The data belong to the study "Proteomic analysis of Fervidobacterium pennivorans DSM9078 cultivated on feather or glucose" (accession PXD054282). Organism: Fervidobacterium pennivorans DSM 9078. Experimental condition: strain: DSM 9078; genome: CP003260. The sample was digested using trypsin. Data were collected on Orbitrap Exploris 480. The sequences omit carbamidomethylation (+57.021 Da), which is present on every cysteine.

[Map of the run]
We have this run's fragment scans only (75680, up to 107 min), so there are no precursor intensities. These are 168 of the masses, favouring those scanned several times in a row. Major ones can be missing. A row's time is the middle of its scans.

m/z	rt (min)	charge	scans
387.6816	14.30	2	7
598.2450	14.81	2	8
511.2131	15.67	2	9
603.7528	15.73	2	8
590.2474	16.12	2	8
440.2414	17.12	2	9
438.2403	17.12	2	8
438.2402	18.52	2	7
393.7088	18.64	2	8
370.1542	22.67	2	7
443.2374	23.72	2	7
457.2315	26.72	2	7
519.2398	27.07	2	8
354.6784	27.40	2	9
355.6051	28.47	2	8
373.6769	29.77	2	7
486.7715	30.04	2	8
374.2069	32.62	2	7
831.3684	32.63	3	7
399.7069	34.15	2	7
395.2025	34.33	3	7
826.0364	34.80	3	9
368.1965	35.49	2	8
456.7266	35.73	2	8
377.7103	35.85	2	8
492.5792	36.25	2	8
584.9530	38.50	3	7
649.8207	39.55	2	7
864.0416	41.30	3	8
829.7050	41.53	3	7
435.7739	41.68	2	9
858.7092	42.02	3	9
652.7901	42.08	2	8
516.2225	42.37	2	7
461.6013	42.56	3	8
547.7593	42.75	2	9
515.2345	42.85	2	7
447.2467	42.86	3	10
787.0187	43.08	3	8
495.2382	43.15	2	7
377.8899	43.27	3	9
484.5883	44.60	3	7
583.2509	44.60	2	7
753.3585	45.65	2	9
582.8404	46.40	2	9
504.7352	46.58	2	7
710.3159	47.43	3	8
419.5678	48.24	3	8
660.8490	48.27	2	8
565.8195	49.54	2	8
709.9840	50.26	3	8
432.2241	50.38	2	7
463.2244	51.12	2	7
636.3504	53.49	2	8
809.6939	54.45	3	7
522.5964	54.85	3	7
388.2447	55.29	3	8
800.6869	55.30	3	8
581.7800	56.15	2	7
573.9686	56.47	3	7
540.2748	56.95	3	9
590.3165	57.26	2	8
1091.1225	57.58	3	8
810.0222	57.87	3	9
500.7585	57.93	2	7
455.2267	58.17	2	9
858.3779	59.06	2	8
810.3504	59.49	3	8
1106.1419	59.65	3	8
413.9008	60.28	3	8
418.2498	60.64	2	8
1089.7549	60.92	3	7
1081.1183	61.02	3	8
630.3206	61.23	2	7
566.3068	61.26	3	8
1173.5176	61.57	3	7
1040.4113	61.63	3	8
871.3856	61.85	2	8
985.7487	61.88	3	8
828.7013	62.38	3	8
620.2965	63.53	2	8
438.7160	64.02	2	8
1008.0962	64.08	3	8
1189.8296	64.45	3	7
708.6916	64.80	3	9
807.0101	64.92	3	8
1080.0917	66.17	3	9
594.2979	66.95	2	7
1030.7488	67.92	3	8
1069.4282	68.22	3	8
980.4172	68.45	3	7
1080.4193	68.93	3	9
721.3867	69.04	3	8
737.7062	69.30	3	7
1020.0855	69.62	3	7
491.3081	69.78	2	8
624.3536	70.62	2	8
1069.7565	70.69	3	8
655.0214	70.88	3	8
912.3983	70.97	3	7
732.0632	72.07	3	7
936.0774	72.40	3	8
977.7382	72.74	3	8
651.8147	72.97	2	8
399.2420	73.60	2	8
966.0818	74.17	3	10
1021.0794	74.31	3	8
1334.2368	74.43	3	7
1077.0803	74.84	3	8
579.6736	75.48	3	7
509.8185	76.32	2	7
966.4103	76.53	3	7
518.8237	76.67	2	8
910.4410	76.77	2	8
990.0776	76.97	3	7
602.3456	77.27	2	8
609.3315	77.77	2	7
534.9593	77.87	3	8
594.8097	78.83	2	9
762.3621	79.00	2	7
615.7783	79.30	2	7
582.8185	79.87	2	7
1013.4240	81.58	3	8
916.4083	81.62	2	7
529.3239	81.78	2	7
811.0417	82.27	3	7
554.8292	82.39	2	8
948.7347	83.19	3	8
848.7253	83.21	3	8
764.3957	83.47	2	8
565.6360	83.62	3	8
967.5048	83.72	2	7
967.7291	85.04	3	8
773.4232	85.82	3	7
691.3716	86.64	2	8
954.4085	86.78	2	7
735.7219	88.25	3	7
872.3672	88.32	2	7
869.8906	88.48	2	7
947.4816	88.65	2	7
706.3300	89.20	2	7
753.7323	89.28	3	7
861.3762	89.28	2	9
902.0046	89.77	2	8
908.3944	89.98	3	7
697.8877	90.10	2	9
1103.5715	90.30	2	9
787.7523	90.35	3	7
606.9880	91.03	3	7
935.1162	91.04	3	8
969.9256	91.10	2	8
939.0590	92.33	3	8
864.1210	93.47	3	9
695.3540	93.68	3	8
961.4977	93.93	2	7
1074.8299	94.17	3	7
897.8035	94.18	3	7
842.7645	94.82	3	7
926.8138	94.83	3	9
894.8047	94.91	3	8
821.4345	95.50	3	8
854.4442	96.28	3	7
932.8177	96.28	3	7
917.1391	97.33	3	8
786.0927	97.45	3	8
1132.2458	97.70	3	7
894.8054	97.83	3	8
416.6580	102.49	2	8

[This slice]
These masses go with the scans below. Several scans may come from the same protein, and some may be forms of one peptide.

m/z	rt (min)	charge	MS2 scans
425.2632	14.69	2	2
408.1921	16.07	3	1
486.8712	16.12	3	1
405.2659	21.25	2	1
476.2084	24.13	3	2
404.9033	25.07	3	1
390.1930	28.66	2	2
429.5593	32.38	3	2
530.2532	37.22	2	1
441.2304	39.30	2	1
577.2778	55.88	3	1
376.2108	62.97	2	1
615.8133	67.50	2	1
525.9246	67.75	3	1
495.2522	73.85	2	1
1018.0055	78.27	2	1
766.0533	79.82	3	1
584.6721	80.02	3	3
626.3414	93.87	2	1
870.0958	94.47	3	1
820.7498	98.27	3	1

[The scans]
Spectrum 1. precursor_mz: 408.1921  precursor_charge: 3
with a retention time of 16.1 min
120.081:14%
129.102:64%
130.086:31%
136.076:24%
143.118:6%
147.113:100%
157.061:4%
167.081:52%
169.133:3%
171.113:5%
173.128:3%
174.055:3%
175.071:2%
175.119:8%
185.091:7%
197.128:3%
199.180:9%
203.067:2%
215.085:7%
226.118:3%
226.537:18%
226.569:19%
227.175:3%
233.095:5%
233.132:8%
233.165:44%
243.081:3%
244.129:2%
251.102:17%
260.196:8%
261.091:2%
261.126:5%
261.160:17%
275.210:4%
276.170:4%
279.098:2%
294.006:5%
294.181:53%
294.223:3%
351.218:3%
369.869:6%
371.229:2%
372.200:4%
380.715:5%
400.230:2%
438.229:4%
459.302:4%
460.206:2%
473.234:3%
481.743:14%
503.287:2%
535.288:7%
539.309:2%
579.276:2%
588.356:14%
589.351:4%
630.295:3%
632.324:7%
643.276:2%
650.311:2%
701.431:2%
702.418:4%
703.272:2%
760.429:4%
Best match: EMSDKENELK
Estimated confidence: almost certain, 99%
From: DUF2225 domain-containing protein (Ferpe_2042, H9UEZ6)
Peak assignments:
147.113: y1
129.102: y1-H2O
130.086: y1-NH3
481.743: y8 2+
260.196: y2
632.324: y5
233.095: a2
380.715: y6 2+
372.200: y6-NH3 2+
438.229: y7 2+
760.429: y6
473.234: y8-NH3 2+
243.081: b2-H2O
503.287: y4
371.229: y3-H2O
261.091: b2
460.206: internal SDKE
703.272: b6-NH3

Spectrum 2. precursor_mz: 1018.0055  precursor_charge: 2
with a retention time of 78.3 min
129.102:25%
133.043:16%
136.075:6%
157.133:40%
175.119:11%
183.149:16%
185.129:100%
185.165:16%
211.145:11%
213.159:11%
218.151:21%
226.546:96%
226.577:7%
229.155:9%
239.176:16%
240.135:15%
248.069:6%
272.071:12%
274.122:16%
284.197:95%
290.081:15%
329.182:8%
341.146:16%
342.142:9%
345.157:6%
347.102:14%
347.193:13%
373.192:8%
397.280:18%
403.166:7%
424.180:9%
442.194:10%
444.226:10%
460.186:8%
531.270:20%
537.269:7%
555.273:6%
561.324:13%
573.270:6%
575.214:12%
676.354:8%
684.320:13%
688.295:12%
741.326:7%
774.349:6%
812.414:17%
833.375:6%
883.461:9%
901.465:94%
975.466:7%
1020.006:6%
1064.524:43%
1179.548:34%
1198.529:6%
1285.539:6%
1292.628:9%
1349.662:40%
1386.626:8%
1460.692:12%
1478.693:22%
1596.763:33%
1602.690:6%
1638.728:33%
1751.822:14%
Best match: AIVLCEGLDYPQDTIEKA
Estimated confidence: almost certain, 99%
From: DRTGG domain-containing protein (Ferpe_1006, H9UC72)
Peak assignments:
185.129: b2
284.197: b3
901.465: y8
1064.524: y9
1349.662: y12
157.133: a2
1179.548: y10
1638.728: y14
1478.693: y13
218.151: y2
397.280: b4
274.122: internal LC
341.146: internal PQD
133.043: imm. C(cam)
185.165: internal IV-CO
290.081: internal CE
347.102: internal CEG
1751.822: y15
347.193: y3
684.320: internal PQDTIE
561.324: y5
1460.692: y13-H2O
272.071: internal CE-H2O
213.159: internal IV
442.194: internal PQDT
883.461: y8-H2O
1292.628: y11
676.354: y6
460.186: internal LCEG
329.182: y3-H2O
373.192: internal VLC
403.166: internal LCE
136.075: imm. Y

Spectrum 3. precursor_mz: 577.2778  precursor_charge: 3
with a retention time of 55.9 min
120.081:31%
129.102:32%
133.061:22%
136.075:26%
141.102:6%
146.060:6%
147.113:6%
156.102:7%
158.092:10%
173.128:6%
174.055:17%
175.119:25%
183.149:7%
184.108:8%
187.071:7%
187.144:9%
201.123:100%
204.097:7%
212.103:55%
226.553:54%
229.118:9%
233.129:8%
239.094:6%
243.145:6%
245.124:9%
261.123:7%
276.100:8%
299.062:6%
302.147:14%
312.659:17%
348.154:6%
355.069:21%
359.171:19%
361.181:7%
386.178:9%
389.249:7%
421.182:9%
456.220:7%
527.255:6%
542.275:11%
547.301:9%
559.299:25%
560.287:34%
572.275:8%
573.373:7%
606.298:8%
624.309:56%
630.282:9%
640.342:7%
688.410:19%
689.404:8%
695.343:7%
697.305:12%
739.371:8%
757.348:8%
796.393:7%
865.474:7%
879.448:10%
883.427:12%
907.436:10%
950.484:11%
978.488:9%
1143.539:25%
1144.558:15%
Best match: DIPNFPYSTAPGHEGK
Estimated confidence: almost certain, 99%
From: Purine nucleoside phosphorylase (Ferpe_0787, H9UBL1)
Peak assignments:
201.123: a2
624.309: y6
129.102: y1-H2O
120.081: imm. F
136.075: imm. Y
1143.539: y11
359.171: internal PNF
312.659: y6 2+
883.427: y9
229.118: b2
421.182: internal PGHE
572.275: y11 2+
606.298: y6-H2O
796.393: y8
695.343: y7
348.154: internal PYS
147.113: y1
527.255: y5

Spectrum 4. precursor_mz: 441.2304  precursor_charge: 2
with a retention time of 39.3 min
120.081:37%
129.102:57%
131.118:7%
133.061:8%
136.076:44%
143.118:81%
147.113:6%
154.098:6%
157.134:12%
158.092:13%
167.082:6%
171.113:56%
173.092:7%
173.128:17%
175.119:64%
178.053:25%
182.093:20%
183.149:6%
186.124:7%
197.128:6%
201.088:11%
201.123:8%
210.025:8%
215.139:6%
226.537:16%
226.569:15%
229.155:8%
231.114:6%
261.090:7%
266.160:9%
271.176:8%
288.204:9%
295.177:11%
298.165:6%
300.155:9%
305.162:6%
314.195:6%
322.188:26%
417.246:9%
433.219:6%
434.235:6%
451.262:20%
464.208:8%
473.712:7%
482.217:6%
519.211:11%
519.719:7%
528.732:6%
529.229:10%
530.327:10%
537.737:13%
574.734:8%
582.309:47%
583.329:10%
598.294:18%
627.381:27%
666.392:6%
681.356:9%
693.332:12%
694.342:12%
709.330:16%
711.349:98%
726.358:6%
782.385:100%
Best match: VAEMYLR
Estimated confidence: almost certain, 99%
From: DUF2225 domain-containing protein (Ferpe_2042, H9UEZ6)
Peak assignments:
782.385: y6
711.349: y5
143.118: a2
175.119: y1
171.113: b2
582.309: y4
136.076: imm. Y
451.262: y3
158.092: y1-NH3
693.332: y5-H2O
201.088: internal AE
300.155: b3
288.204: y2
271.176: y2-NH3
173.092: internal AE-CO
261.090: internal EM

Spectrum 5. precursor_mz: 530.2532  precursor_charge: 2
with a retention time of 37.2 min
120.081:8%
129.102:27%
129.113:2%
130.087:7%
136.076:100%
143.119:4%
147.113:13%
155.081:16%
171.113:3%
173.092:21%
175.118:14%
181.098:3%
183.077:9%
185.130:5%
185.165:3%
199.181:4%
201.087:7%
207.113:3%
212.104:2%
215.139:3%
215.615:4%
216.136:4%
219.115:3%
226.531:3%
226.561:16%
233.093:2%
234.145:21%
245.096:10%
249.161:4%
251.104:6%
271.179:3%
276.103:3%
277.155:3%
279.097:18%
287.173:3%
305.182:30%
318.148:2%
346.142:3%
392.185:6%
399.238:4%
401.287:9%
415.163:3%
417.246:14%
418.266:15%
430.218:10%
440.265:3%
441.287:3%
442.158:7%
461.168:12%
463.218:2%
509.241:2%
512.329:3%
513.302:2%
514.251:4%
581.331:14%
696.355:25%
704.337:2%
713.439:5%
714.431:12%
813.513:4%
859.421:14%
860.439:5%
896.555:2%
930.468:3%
Best match: EAYDYIASK
Estimated confidence: almost certain, 99%
From: Purine nucleoside phosphorylase (Ferpe_0787, H9UBL1)
Peak assignments:
136.076: imm. Y
305.182: y3
129.102: y1-H2O
696.355: y6
234.145: y2
173.092: a2
279.097: internal YD
418.266: y4
581.331: y5
859.421: y7
147.113: y1
461.168: b4-H2O
430.218: y7 2+
183.077: b2-H2O
201.087: b2
442.158: internal YDY
130.087: y1-NH3
251.104: internal YD-CO
392.185: internal DYI
185.130: internal IA
249.161: internal YI-CO
216.136: y2-H2O
287.173: y3-H2O
346.142: b3-H2O
277.155: internal YI
930.468: y8
463.218: internal DYIA

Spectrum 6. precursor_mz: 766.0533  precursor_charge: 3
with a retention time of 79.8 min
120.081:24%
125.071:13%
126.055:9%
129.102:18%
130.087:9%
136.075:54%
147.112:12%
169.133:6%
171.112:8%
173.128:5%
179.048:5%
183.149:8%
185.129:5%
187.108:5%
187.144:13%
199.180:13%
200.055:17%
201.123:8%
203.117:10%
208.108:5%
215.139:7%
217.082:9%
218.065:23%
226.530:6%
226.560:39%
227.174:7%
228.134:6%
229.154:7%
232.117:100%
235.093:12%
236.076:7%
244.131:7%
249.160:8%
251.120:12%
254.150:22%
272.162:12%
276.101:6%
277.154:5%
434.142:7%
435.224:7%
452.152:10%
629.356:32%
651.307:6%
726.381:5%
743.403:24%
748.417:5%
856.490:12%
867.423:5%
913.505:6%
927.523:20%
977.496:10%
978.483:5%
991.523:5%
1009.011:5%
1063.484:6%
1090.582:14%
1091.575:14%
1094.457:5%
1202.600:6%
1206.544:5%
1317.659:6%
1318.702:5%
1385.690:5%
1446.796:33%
Best match: unknown

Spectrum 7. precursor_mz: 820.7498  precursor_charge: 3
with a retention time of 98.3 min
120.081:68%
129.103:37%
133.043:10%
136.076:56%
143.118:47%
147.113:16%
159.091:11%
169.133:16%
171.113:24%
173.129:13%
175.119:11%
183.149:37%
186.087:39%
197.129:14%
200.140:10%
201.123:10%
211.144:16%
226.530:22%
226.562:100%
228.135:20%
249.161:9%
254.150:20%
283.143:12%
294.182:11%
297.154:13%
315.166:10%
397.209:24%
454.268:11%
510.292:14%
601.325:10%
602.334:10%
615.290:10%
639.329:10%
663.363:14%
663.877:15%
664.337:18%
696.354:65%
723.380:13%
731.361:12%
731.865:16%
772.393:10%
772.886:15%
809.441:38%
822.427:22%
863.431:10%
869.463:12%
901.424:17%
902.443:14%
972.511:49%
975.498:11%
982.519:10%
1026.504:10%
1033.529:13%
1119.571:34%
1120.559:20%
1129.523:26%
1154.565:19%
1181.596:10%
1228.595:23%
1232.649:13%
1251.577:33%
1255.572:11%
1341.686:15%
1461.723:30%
Best match: ANLDTEKEPMVLFYLGEISYK
Estimated confidence: almost certain, 99%
From: DUF2225 domain-containing protein (Ferpe_2042, H9UEZ6)
Peak assignments:
120.081: imm. F
696.354: y6
136.076: imm. Y
972.511: y8
186.087: b2
809.441: y7
129.103: y1-H2O
1119.571: y9
1129.523: b10
397.209: y3
1228.595: b11
901.424: b8
147.113: y1
1341.686: b12
510.292: y4
902.443: b16-H2O 2+
1232.649: y10
723.380: y12-NH3 2+
772.393: b7
639.329: y5

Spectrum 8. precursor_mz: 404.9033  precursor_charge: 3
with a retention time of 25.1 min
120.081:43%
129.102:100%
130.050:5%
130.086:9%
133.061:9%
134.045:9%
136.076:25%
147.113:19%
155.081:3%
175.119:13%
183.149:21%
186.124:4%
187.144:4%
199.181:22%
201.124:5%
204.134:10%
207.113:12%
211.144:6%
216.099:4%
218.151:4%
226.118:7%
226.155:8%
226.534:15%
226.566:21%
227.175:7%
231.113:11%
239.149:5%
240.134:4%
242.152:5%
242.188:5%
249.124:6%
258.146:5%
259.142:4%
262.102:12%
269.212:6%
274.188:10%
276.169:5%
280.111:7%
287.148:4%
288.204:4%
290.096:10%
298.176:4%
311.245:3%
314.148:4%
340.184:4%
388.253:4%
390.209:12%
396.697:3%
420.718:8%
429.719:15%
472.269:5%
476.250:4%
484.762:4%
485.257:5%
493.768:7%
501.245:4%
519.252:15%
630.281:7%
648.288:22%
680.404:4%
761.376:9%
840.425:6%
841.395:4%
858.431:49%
Best match: LLKPIEENTR
Estimated confidence: almost certain, 99%
From: Haloacid dehalogenase superfamily enzyme, subfamily IA (Ferpe_0148, H9U9V8)
Peak assignments:
858.431: y7
648.288: y5
199.181: a2
429.719: y7 2+
519.252: y4
175.119: y1
390.209: y3
761.376: y6
420.718: y7-H2O 2+
227.175: b2
630.281: y5-H2O
493.768: y8 2+
840.425: y7-H2O
276.169: y2
485.257: y8-NH3 2+
501.245: y4-H2O
259.142: y2-NH3
484.762: y8-H2O 2+
340.184: internal PIE
218.151: b4-NH3 2+

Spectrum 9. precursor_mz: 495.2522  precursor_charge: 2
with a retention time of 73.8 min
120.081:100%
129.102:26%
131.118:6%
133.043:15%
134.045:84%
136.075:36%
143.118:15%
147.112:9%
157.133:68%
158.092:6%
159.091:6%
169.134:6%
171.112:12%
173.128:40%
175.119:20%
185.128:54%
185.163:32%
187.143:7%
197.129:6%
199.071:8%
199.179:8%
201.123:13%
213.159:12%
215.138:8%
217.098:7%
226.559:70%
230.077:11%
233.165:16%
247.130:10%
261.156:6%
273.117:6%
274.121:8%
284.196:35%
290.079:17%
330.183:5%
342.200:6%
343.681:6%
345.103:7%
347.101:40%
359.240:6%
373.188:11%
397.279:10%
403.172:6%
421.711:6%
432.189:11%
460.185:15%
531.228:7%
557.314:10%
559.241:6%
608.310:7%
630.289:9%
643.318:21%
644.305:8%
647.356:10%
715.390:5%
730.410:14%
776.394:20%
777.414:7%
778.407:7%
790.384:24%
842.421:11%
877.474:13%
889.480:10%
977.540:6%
Against scan 2, the neutral mass is about 1045.51 Da lighter. Recurring here: scan 2's b2, b3 and b4. Shifted by that mass: that scan's y10 to 134.045 (y1 here).
Best match: AIVLCEGLD
Estimated confidence: almost certain, 99%
From: DRTGG domain-containing protein (Ferpe_1006, H9UC72)
Peak assignments:
134.045: y1
157.133: a2
185.128: b2
347.101: internal CEG
284.196: b3
460.185: internal LCEG
133.043: imm. C(cam)
373.188: internal VLC
247.130: y2
397.279: b4
557.314: b5

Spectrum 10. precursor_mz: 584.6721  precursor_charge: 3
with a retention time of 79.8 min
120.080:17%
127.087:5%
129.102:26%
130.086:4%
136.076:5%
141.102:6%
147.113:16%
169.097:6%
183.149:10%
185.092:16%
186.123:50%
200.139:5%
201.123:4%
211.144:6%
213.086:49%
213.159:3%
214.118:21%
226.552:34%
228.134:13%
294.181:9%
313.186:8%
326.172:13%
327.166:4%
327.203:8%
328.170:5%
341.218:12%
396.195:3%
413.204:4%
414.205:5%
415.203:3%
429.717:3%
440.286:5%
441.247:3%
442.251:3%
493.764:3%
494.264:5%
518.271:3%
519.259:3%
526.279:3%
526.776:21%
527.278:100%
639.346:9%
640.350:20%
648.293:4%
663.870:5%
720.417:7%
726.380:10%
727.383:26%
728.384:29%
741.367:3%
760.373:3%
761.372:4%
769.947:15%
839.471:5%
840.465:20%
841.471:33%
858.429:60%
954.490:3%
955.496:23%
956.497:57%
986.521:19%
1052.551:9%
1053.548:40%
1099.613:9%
Compared with scan 8, the neutral mass is about 539.31 Da heavier. Recurring here: that scan's y4, y5, y6, y7, y7 2+ and y8 2+.
Best match: NVVLNLLKPIEENTR
Estimated confidence: almost certain, 99%
From: Haloacid dehalogenase superfamily enzyme, subfamily IA (Ferpe_0148, H9U9V8)
Peak assignments:
858.429: y7
186.123: a2
214.118: b2
986.521: y8
769.947: y13 2+
341.218: internal LNL
1099.613: y9
313.186: b3
327.203: internal VLN
720.417: y12 2+
440.286: internal VLNL
663.870: y11 2+
648.293: y5
761.372: y6
519.259: y4
493.764: y8 2+
429.717: y7 2+

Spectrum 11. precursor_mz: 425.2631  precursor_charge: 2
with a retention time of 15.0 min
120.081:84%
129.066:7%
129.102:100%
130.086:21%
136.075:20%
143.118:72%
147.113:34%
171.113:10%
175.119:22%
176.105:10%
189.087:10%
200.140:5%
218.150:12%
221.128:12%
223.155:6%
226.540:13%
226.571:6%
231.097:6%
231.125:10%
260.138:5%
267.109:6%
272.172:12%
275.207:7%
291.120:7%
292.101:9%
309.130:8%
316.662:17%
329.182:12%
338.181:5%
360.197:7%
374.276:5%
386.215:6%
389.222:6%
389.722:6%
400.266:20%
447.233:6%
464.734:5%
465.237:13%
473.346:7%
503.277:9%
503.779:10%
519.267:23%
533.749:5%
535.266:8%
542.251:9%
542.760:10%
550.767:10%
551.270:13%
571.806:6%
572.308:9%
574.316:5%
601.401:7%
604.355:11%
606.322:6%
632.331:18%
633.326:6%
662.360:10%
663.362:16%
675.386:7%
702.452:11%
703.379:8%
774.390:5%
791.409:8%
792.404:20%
Best match: FTQVVKK
Estimated confidence: almost certain, 99%
From: Purine nucleoside phosphorylase (Ferpe_0787, H9UBL1)
Peak assignments:
129.102: y1-H2O
120.081: imm. F
147.113: y1
130.086: y1-NH3
221.128: a2
329.182: internal TQV
702.452: y6
275.207: y2
601.401: y5
473.346: y4
374.276: y3

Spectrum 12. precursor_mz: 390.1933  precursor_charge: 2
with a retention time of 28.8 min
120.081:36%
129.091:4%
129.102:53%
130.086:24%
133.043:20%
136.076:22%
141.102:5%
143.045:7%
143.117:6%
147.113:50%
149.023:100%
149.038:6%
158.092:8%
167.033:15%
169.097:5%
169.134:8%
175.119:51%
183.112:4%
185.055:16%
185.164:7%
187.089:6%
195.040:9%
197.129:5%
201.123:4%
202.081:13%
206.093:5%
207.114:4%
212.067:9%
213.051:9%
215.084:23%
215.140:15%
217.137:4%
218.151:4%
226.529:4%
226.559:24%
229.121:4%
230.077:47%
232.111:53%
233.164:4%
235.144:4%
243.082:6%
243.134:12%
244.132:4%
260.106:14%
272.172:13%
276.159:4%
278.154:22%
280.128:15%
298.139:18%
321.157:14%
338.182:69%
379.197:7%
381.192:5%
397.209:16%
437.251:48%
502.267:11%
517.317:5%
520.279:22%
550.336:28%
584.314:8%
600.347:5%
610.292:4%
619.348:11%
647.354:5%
Best match: not identified

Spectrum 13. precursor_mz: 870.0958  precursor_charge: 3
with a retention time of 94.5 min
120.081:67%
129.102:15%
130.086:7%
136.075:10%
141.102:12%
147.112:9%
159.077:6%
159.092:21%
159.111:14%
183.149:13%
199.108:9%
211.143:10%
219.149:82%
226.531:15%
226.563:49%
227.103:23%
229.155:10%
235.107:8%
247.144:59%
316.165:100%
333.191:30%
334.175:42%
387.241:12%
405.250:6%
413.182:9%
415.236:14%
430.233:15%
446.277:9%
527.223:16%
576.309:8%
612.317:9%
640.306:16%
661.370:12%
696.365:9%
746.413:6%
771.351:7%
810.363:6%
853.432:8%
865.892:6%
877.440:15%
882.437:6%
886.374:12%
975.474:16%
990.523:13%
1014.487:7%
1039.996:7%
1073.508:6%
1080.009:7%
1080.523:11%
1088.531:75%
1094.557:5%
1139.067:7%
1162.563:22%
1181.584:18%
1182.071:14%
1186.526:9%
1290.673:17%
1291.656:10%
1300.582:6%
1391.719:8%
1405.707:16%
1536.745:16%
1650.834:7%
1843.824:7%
Best match: VFSVPEWNLMDKGDISESQLWK
Estimated confidence: almost certain, 99%
From: Haloacid dehalogenase superfamily enzyme, subfamily IA (Ferpe_0148, H9U9V8)
Peak assignments:
316.165: b3-H2O
219.149: a2
1088.531: y18 2+
120.081: imm. F
247.144: b2
334.175: b3
333.191: y2
227.103: internal PE
1162.563: y10
159.092: imm. W
1181.584: y20 2+
1290.673: y11
975.474: y16 2+
1536.745: y13
527.223: internal PEWN
1405.707: y12
640.306: internal PEWNL
129.102: y1-H2O
877.440: y7
415.236: b4-H2O
990.523: y8
661.370: y5
413.182: internal PEW
199.108: internal PE-CO
147.112: y1
446.277: y3
235.107: internal FS
130.086: y1-NH3
771.351: internal PEWNLM
1080.009: y18-NH3 2+
1039.996: y17 2+
882.437: y15 2+
1300.582: b11-H2O
1073.508: b19-NH3 2+

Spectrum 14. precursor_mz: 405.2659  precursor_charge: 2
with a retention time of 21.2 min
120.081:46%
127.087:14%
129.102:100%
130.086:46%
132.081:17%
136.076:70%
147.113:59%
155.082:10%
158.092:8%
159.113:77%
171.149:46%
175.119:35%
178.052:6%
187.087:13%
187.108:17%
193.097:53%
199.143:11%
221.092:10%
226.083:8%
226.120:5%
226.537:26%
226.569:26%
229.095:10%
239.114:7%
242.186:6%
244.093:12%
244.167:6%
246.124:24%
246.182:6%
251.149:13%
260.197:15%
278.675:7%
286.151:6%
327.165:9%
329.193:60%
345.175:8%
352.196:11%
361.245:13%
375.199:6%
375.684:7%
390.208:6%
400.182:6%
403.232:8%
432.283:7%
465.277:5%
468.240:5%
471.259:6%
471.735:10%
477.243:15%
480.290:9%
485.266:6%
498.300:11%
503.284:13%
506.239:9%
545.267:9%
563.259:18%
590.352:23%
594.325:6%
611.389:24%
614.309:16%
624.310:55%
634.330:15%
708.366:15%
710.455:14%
Best match: VVIHTLK
Estimated confidence: almost certain, 99%
From: Purine nucleoside phosphorylase (Ferpe_0787, H9UBL1)
Peak assignments:
129.102: y1-H2O
147.113: y1
130.086: y1-NH3
171.149: a2
611.389: y5
260.197: y2
710.455: y6
361.245: y3
199.143: b2
352.196: internal IHT
498.300: y4
480.290: y4-H2O
242.186: y2-H2O

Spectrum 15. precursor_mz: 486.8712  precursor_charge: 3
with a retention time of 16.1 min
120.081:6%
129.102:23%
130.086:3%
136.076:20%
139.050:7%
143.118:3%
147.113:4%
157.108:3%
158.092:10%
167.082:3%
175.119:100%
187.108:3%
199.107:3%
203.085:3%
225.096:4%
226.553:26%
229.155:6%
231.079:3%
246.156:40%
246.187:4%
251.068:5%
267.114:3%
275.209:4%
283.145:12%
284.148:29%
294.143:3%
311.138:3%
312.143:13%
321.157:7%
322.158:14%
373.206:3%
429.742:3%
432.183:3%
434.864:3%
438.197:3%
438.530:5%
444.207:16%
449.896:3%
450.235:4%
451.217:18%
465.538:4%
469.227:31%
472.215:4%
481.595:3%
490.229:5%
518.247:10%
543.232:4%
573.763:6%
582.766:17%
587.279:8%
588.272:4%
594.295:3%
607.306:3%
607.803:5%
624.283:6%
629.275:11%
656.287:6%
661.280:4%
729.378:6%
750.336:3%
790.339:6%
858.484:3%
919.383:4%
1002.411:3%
Best match: M(+15.99)M(+15.99)EERYPEDAR
Estimated confidence: almost certain, 99%
From: Haloacid dehalogenase superfamily enzyme, subfamily IA (Ferpe_0148, H9U9V8)
Peak assignments:
175.119: y1
246.156: y2
136.076: imm. Y
582.766: y9 2+
518.247: y8 2+
158.092: y1-NH3
587.279: y5
624.283: y10-CH4SO 2+
573.763: y9-H2O 2+
656.287: y10 2+
490.229: y4
465.538: p-CH4SO 3+
472.215: y4-H2O
157.108: y1-H2O
231.079: b2-CH4SO
294.143: y5 2+
750.336: y6

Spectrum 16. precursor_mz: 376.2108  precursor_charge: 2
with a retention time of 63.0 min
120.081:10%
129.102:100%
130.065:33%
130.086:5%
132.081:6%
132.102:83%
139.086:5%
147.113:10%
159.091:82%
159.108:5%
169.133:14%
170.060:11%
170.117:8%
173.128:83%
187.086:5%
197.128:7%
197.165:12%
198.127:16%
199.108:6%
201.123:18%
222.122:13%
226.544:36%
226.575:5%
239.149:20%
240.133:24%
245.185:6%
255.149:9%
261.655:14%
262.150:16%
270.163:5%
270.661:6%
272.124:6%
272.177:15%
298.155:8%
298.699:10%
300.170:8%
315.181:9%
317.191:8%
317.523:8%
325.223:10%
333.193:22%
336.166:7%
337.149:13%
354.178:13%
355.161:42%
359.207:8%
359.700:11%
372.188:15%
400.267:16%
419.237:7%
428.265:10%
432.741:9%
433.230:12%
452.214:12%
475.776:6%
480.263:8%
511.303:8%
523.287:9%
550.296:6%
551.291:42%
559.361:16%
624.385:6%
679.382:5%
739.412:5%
Best match: no peptide assigned

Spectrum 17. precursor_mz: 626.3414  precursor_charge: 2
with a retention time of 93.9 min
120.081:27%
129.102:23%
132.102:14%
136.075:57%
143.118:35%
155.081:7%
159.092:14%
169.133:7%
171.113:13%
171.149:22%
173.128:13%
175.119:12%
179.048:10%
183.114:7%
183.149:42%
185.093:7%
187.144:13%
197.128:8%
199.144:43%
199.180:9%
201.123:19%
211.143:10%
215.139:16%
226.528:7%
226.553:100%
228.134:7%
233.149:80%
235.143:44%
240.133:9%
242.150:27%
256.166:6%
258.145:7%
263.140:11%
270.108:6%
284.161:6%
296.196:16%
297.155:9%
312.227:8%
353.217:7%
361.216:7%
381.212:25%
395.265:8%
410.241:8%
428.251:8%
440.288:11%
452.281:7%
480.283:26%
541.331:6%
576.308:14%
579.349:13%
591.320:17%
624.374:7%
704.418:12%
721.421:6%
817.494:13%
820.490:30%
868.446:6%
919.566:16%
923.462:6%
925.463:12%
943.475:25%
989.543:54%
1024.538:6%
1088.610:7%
Best match: YVGDLLSVVMR
Estimated confidence: highly likely, 90%
From: DRTGG domain-containing protein (Ferpe_1006, H9UC72)
Peak assignments:
136.075: imm. Y
989.543: y9
235.143: a2
817.494: y7
704.418: y6
175.119: y1
263.140: b2
1088.610: y10

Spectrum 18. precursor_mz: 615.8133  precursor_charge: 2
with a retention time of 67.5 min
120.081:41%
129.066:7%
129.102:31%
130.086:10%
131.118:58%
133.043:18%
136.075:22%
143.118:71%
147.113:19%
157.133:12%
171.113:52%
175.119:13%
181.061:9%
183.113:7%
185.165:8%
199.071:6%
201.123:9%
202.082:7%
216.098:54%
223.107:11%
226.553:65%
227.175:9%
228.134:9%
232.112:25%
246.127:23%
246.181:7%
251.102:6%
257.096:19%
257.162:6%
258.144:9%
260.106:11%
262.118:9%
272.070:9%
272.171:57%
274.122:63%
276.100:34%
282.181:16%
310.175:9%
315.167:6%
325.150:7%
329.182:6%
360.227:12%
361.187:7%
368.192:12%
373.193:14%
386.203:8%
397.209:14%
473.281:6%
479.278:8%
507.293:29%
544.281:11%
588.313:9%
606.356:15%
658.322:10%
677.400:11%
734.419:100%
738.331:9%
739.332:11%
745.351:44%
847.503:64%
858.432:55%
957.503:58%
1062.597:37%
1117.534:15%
Best match: LCVLSNFSYK
Estimated confidence: almost certain, 99%
From: Haloacid dehalogenase superfamily enzyme, subfamily IA (Ferpe_0148, H9U9V8)
Peak assignments:
274.122: b2
957.503: y8
858.432: y7
745.351: y6
120.081: imm. F
129.102: y1-H2O
246.127: a2
136.075: imm. Y
147.113: y1
133.043: imm. C(cam)
1117.534: y9
373.193: b3
397.209: y3
544.281: y4
130.086: y1-NH3
658.322: y5
310.175: y2
315.167: internal LSN

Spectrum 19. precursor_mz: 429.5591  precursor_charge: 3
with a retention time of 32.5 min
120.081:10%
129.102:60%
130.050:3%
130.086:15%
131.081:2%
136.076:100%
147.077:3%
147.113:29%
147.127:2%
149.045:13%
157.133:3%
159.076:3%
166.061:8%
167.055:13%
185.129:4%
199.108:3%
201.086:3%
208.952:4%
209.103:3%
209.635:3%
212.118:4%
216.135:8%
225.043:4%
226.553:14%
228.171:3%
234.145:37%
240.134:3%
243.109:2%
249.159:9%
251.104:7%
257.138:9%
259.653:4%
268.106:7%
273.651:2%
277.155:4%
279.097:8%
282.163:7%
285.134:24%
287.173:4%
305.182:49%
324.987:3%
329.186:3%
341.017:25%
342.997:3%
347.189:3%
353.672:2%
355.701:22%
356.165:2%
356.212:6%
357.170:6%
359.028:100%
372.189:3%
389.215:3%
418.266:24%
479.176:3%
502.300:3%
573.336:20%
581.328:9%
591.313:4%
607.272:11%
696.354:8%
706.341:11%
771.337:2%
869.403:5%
Compared with scan 5, this peptide measures about 227.16 Da heavier. Shared peaks include that scan's y1, y2, y3, y4, y5 and y6.
Best match: VKEAYDYIASK
Estimated confidence: almost certain, 99%
From: Purine nucleoside phosphorylase (Ferpe_0787, H9UBL1)
Peak assignments:
136.076: imm. Y
129.102: y1-H2O
305.182: y3
234.145: y2
147.113: y1
418.266: y4
130.086: y1-NH3
706.341: b6
581.328: y5
249.159: internal YI-CO
216.135: y2-H2O
279.097: internal YD
696.354: y6
251.104: internal YD-CO
282.163: y5-H2O 2+
869.403: b7
591.313: b5
277.155: internal YI
287.173: y3-H2O
185.129: internal IA
157.133: internal IA-CO
159.076: internal AS
201.086: internal EA
228.171: b2
209.635: y4 2+
479.176: internal EAYD
131.081: internal AS-CO
353.672: b6 2+

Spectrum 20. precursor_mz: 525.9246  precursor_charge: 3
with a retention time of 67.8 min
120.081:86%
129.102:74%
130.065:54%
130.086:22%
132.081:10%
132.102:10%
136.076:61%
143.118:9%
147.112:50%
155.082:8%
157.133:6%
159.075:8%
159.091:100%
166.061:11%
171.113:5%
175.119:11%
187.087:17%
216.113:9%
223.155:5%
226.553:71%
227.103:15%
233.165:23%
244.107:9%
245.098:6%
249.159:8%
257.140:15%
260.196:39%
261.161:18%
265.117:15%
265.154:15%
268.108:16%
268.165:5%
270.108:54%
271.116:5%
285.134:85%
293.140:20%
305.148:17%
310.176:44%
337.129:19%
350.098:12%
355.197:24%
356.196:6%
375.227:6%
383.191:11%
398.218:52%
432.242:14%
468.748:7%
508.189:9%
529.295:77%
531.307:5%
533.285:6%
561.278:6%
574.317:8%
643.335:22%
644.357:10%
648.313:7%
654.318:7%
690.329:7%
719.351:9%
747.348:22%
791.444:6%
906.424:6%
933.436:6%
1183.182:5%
Best match: FHIYEGWNPGDIK
Estimated confidence: almost certain, 99%
From: Purine nucleoside phosphorylase (Ferpe_0787, H9UBL1)
Peak assignments:
159.091: imm. W
120.081: imm. F
285.134: b2
529.295: y5
129.102: y1-H2O
136.076: imm. Y
270.108: internal PGD
398.218: b3
147.112: y1
260.196: y2
747.348: b6
130.086: y1-NH3
643.335: y6
257.140: a2
265.154: y5 2+
432.242: y4
383.191: internal PGDI
216.113: internal GW-CO
244.107: internal GW
719.351: a6
155.082: internal PG
690.329: b5
933.436: b7
375.227: y3
533.285: a4
561.278: b4

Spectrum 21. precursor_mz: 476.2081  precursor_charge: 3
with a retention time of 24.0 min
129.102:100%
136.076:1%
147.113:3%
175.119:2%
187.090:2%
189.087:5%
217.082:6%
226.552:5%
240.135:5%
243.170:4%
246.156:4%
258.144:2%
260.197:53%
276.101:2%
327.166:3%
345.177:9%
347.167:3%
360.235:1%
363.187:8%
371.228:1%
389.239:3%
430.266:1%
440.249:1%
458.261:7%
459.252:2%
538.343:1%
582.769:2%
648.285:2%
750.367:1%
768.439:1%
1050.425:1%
Against scan 15, this peptide measures about 31.99 Da lighter. The peaks in common include scan 15's y1, y2 and y9 2+.
Best match: MMEERYPEDAR
Estimated confidence: highly likely, 90%
From: Haloacid dehalogenase superfamily enzyme, subfamily IA (Ferpe_0148, H9U9V8)
Peak assignments:
246.156: y2
648.285: y10 2+
175.119: y1
582.769: y9 2+
136.076: imm. Y

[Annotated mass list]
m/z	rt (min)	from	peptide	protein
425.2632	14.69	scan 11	FTQVVKK	Purine nucleoside phosphorylase (H9UBL1)
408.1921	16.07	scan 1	EMSDKENELK	DUF2225 domain-containing protein (H9UEZ6)
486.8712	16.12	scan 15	M(+15.99)M(+15.99)EERYPEDAR	Haloacid dehalogenase superfamily enzyme, subfamily IA (H9U9V8)
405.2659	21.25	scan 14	VVIHTLK	Purine nucleoside phosphorylase (H9UBL1)
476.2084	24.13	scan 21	MMEERYPEDAR	Haloacid dehalogenase superfamily enzyme, subfamily IA (H9U9V8)
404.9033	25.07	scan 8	LLKPIEENTR	Haloacid dehalogenase superfamily enzyme, subfamily IA (H9U9V8)
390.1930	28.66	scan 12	unlabelled	-
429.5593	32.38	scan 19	VKEAYDYIASK	Purine nucleoside phosphorylase (H9UBL1)
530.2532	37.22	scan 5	EAYDYIASK	Purine nucleoside phosphorylase (H9UBL1)
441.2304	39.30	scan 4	VAEMYLR	DUF2225 domain-containing protein (H9UEZ6)
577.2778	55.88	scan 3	DIPNFPYSTAPGHEGK	Purine nucleoside phosphorylase (H9UBL1)
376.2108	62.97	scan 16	unlabelled	-
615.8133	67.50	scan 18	LCVLSNFSYK	Haloacid dehalogenase superfamily enzyme, subfamily IA (H9U9V8)
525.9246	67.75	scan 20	FHIYEGWNPGDIK	Purine nucleoside phosphorylase (H9UBL1)
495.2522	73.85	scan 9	AIVLCEGLD	DRTGG domain-containing protein (H9UC72)
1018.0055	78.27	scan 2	AIVLCEGLDYPQDTIEKA	DRTGG domain-containing protein (H9UC72)
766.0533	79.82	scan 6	unlabelled	-
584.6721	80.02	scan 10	NVVLNLLKPIEENTR	Haloacid dehalogenase superfamily enzyme, subfamily IA (H9U9V8)
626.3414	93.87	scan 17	YVGDLLSVVMR	DRTGG domain-containing protein (H9UC72)
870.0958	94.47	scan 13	VFSVPEWNLMDKGDISESQLWK	Haloacid dehalogenase superfamily enzyme, subfamily IA (H9U9V8)
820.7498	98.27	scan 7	ANLDTEKEPMVLFYLGEISYK	DUF2225 domain-containing protein (H9UEZ6)

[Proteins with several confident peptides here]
- Scans 1, 4 and 7: 3 peptides of DUF2225 domain-containing protein (Ferpe_2042, H9UEZ6). These scans cover residues 125-131, 138-147 and 163-183 of its 224 residues.
- Scans 2, 9 and 17: 3 peptides of DRTGG domain-containing protein (Ferpe_1006, H9UC72). These scans cover residues 27-37 and 65-82 of its 109 residues.
- Scans 3, 5, 11, 14, 19 and 20: 6 peptides of Purine nucleoside phosphorylase (Ferpe_0787, H9UBL1). These scans cover residues 5-15, 47-62, 80-99 and 255-261 of its 267 residues.
- Scans 8, 10, 13, 15, 18 and 21: 5 peptides of Haloacid dehalogenase superfamily enzyme, subfamily IA (Ferpe_0148, H9U9V8). These scans cover residues 43-75, 82-96 and 108-117 of its 207 residues.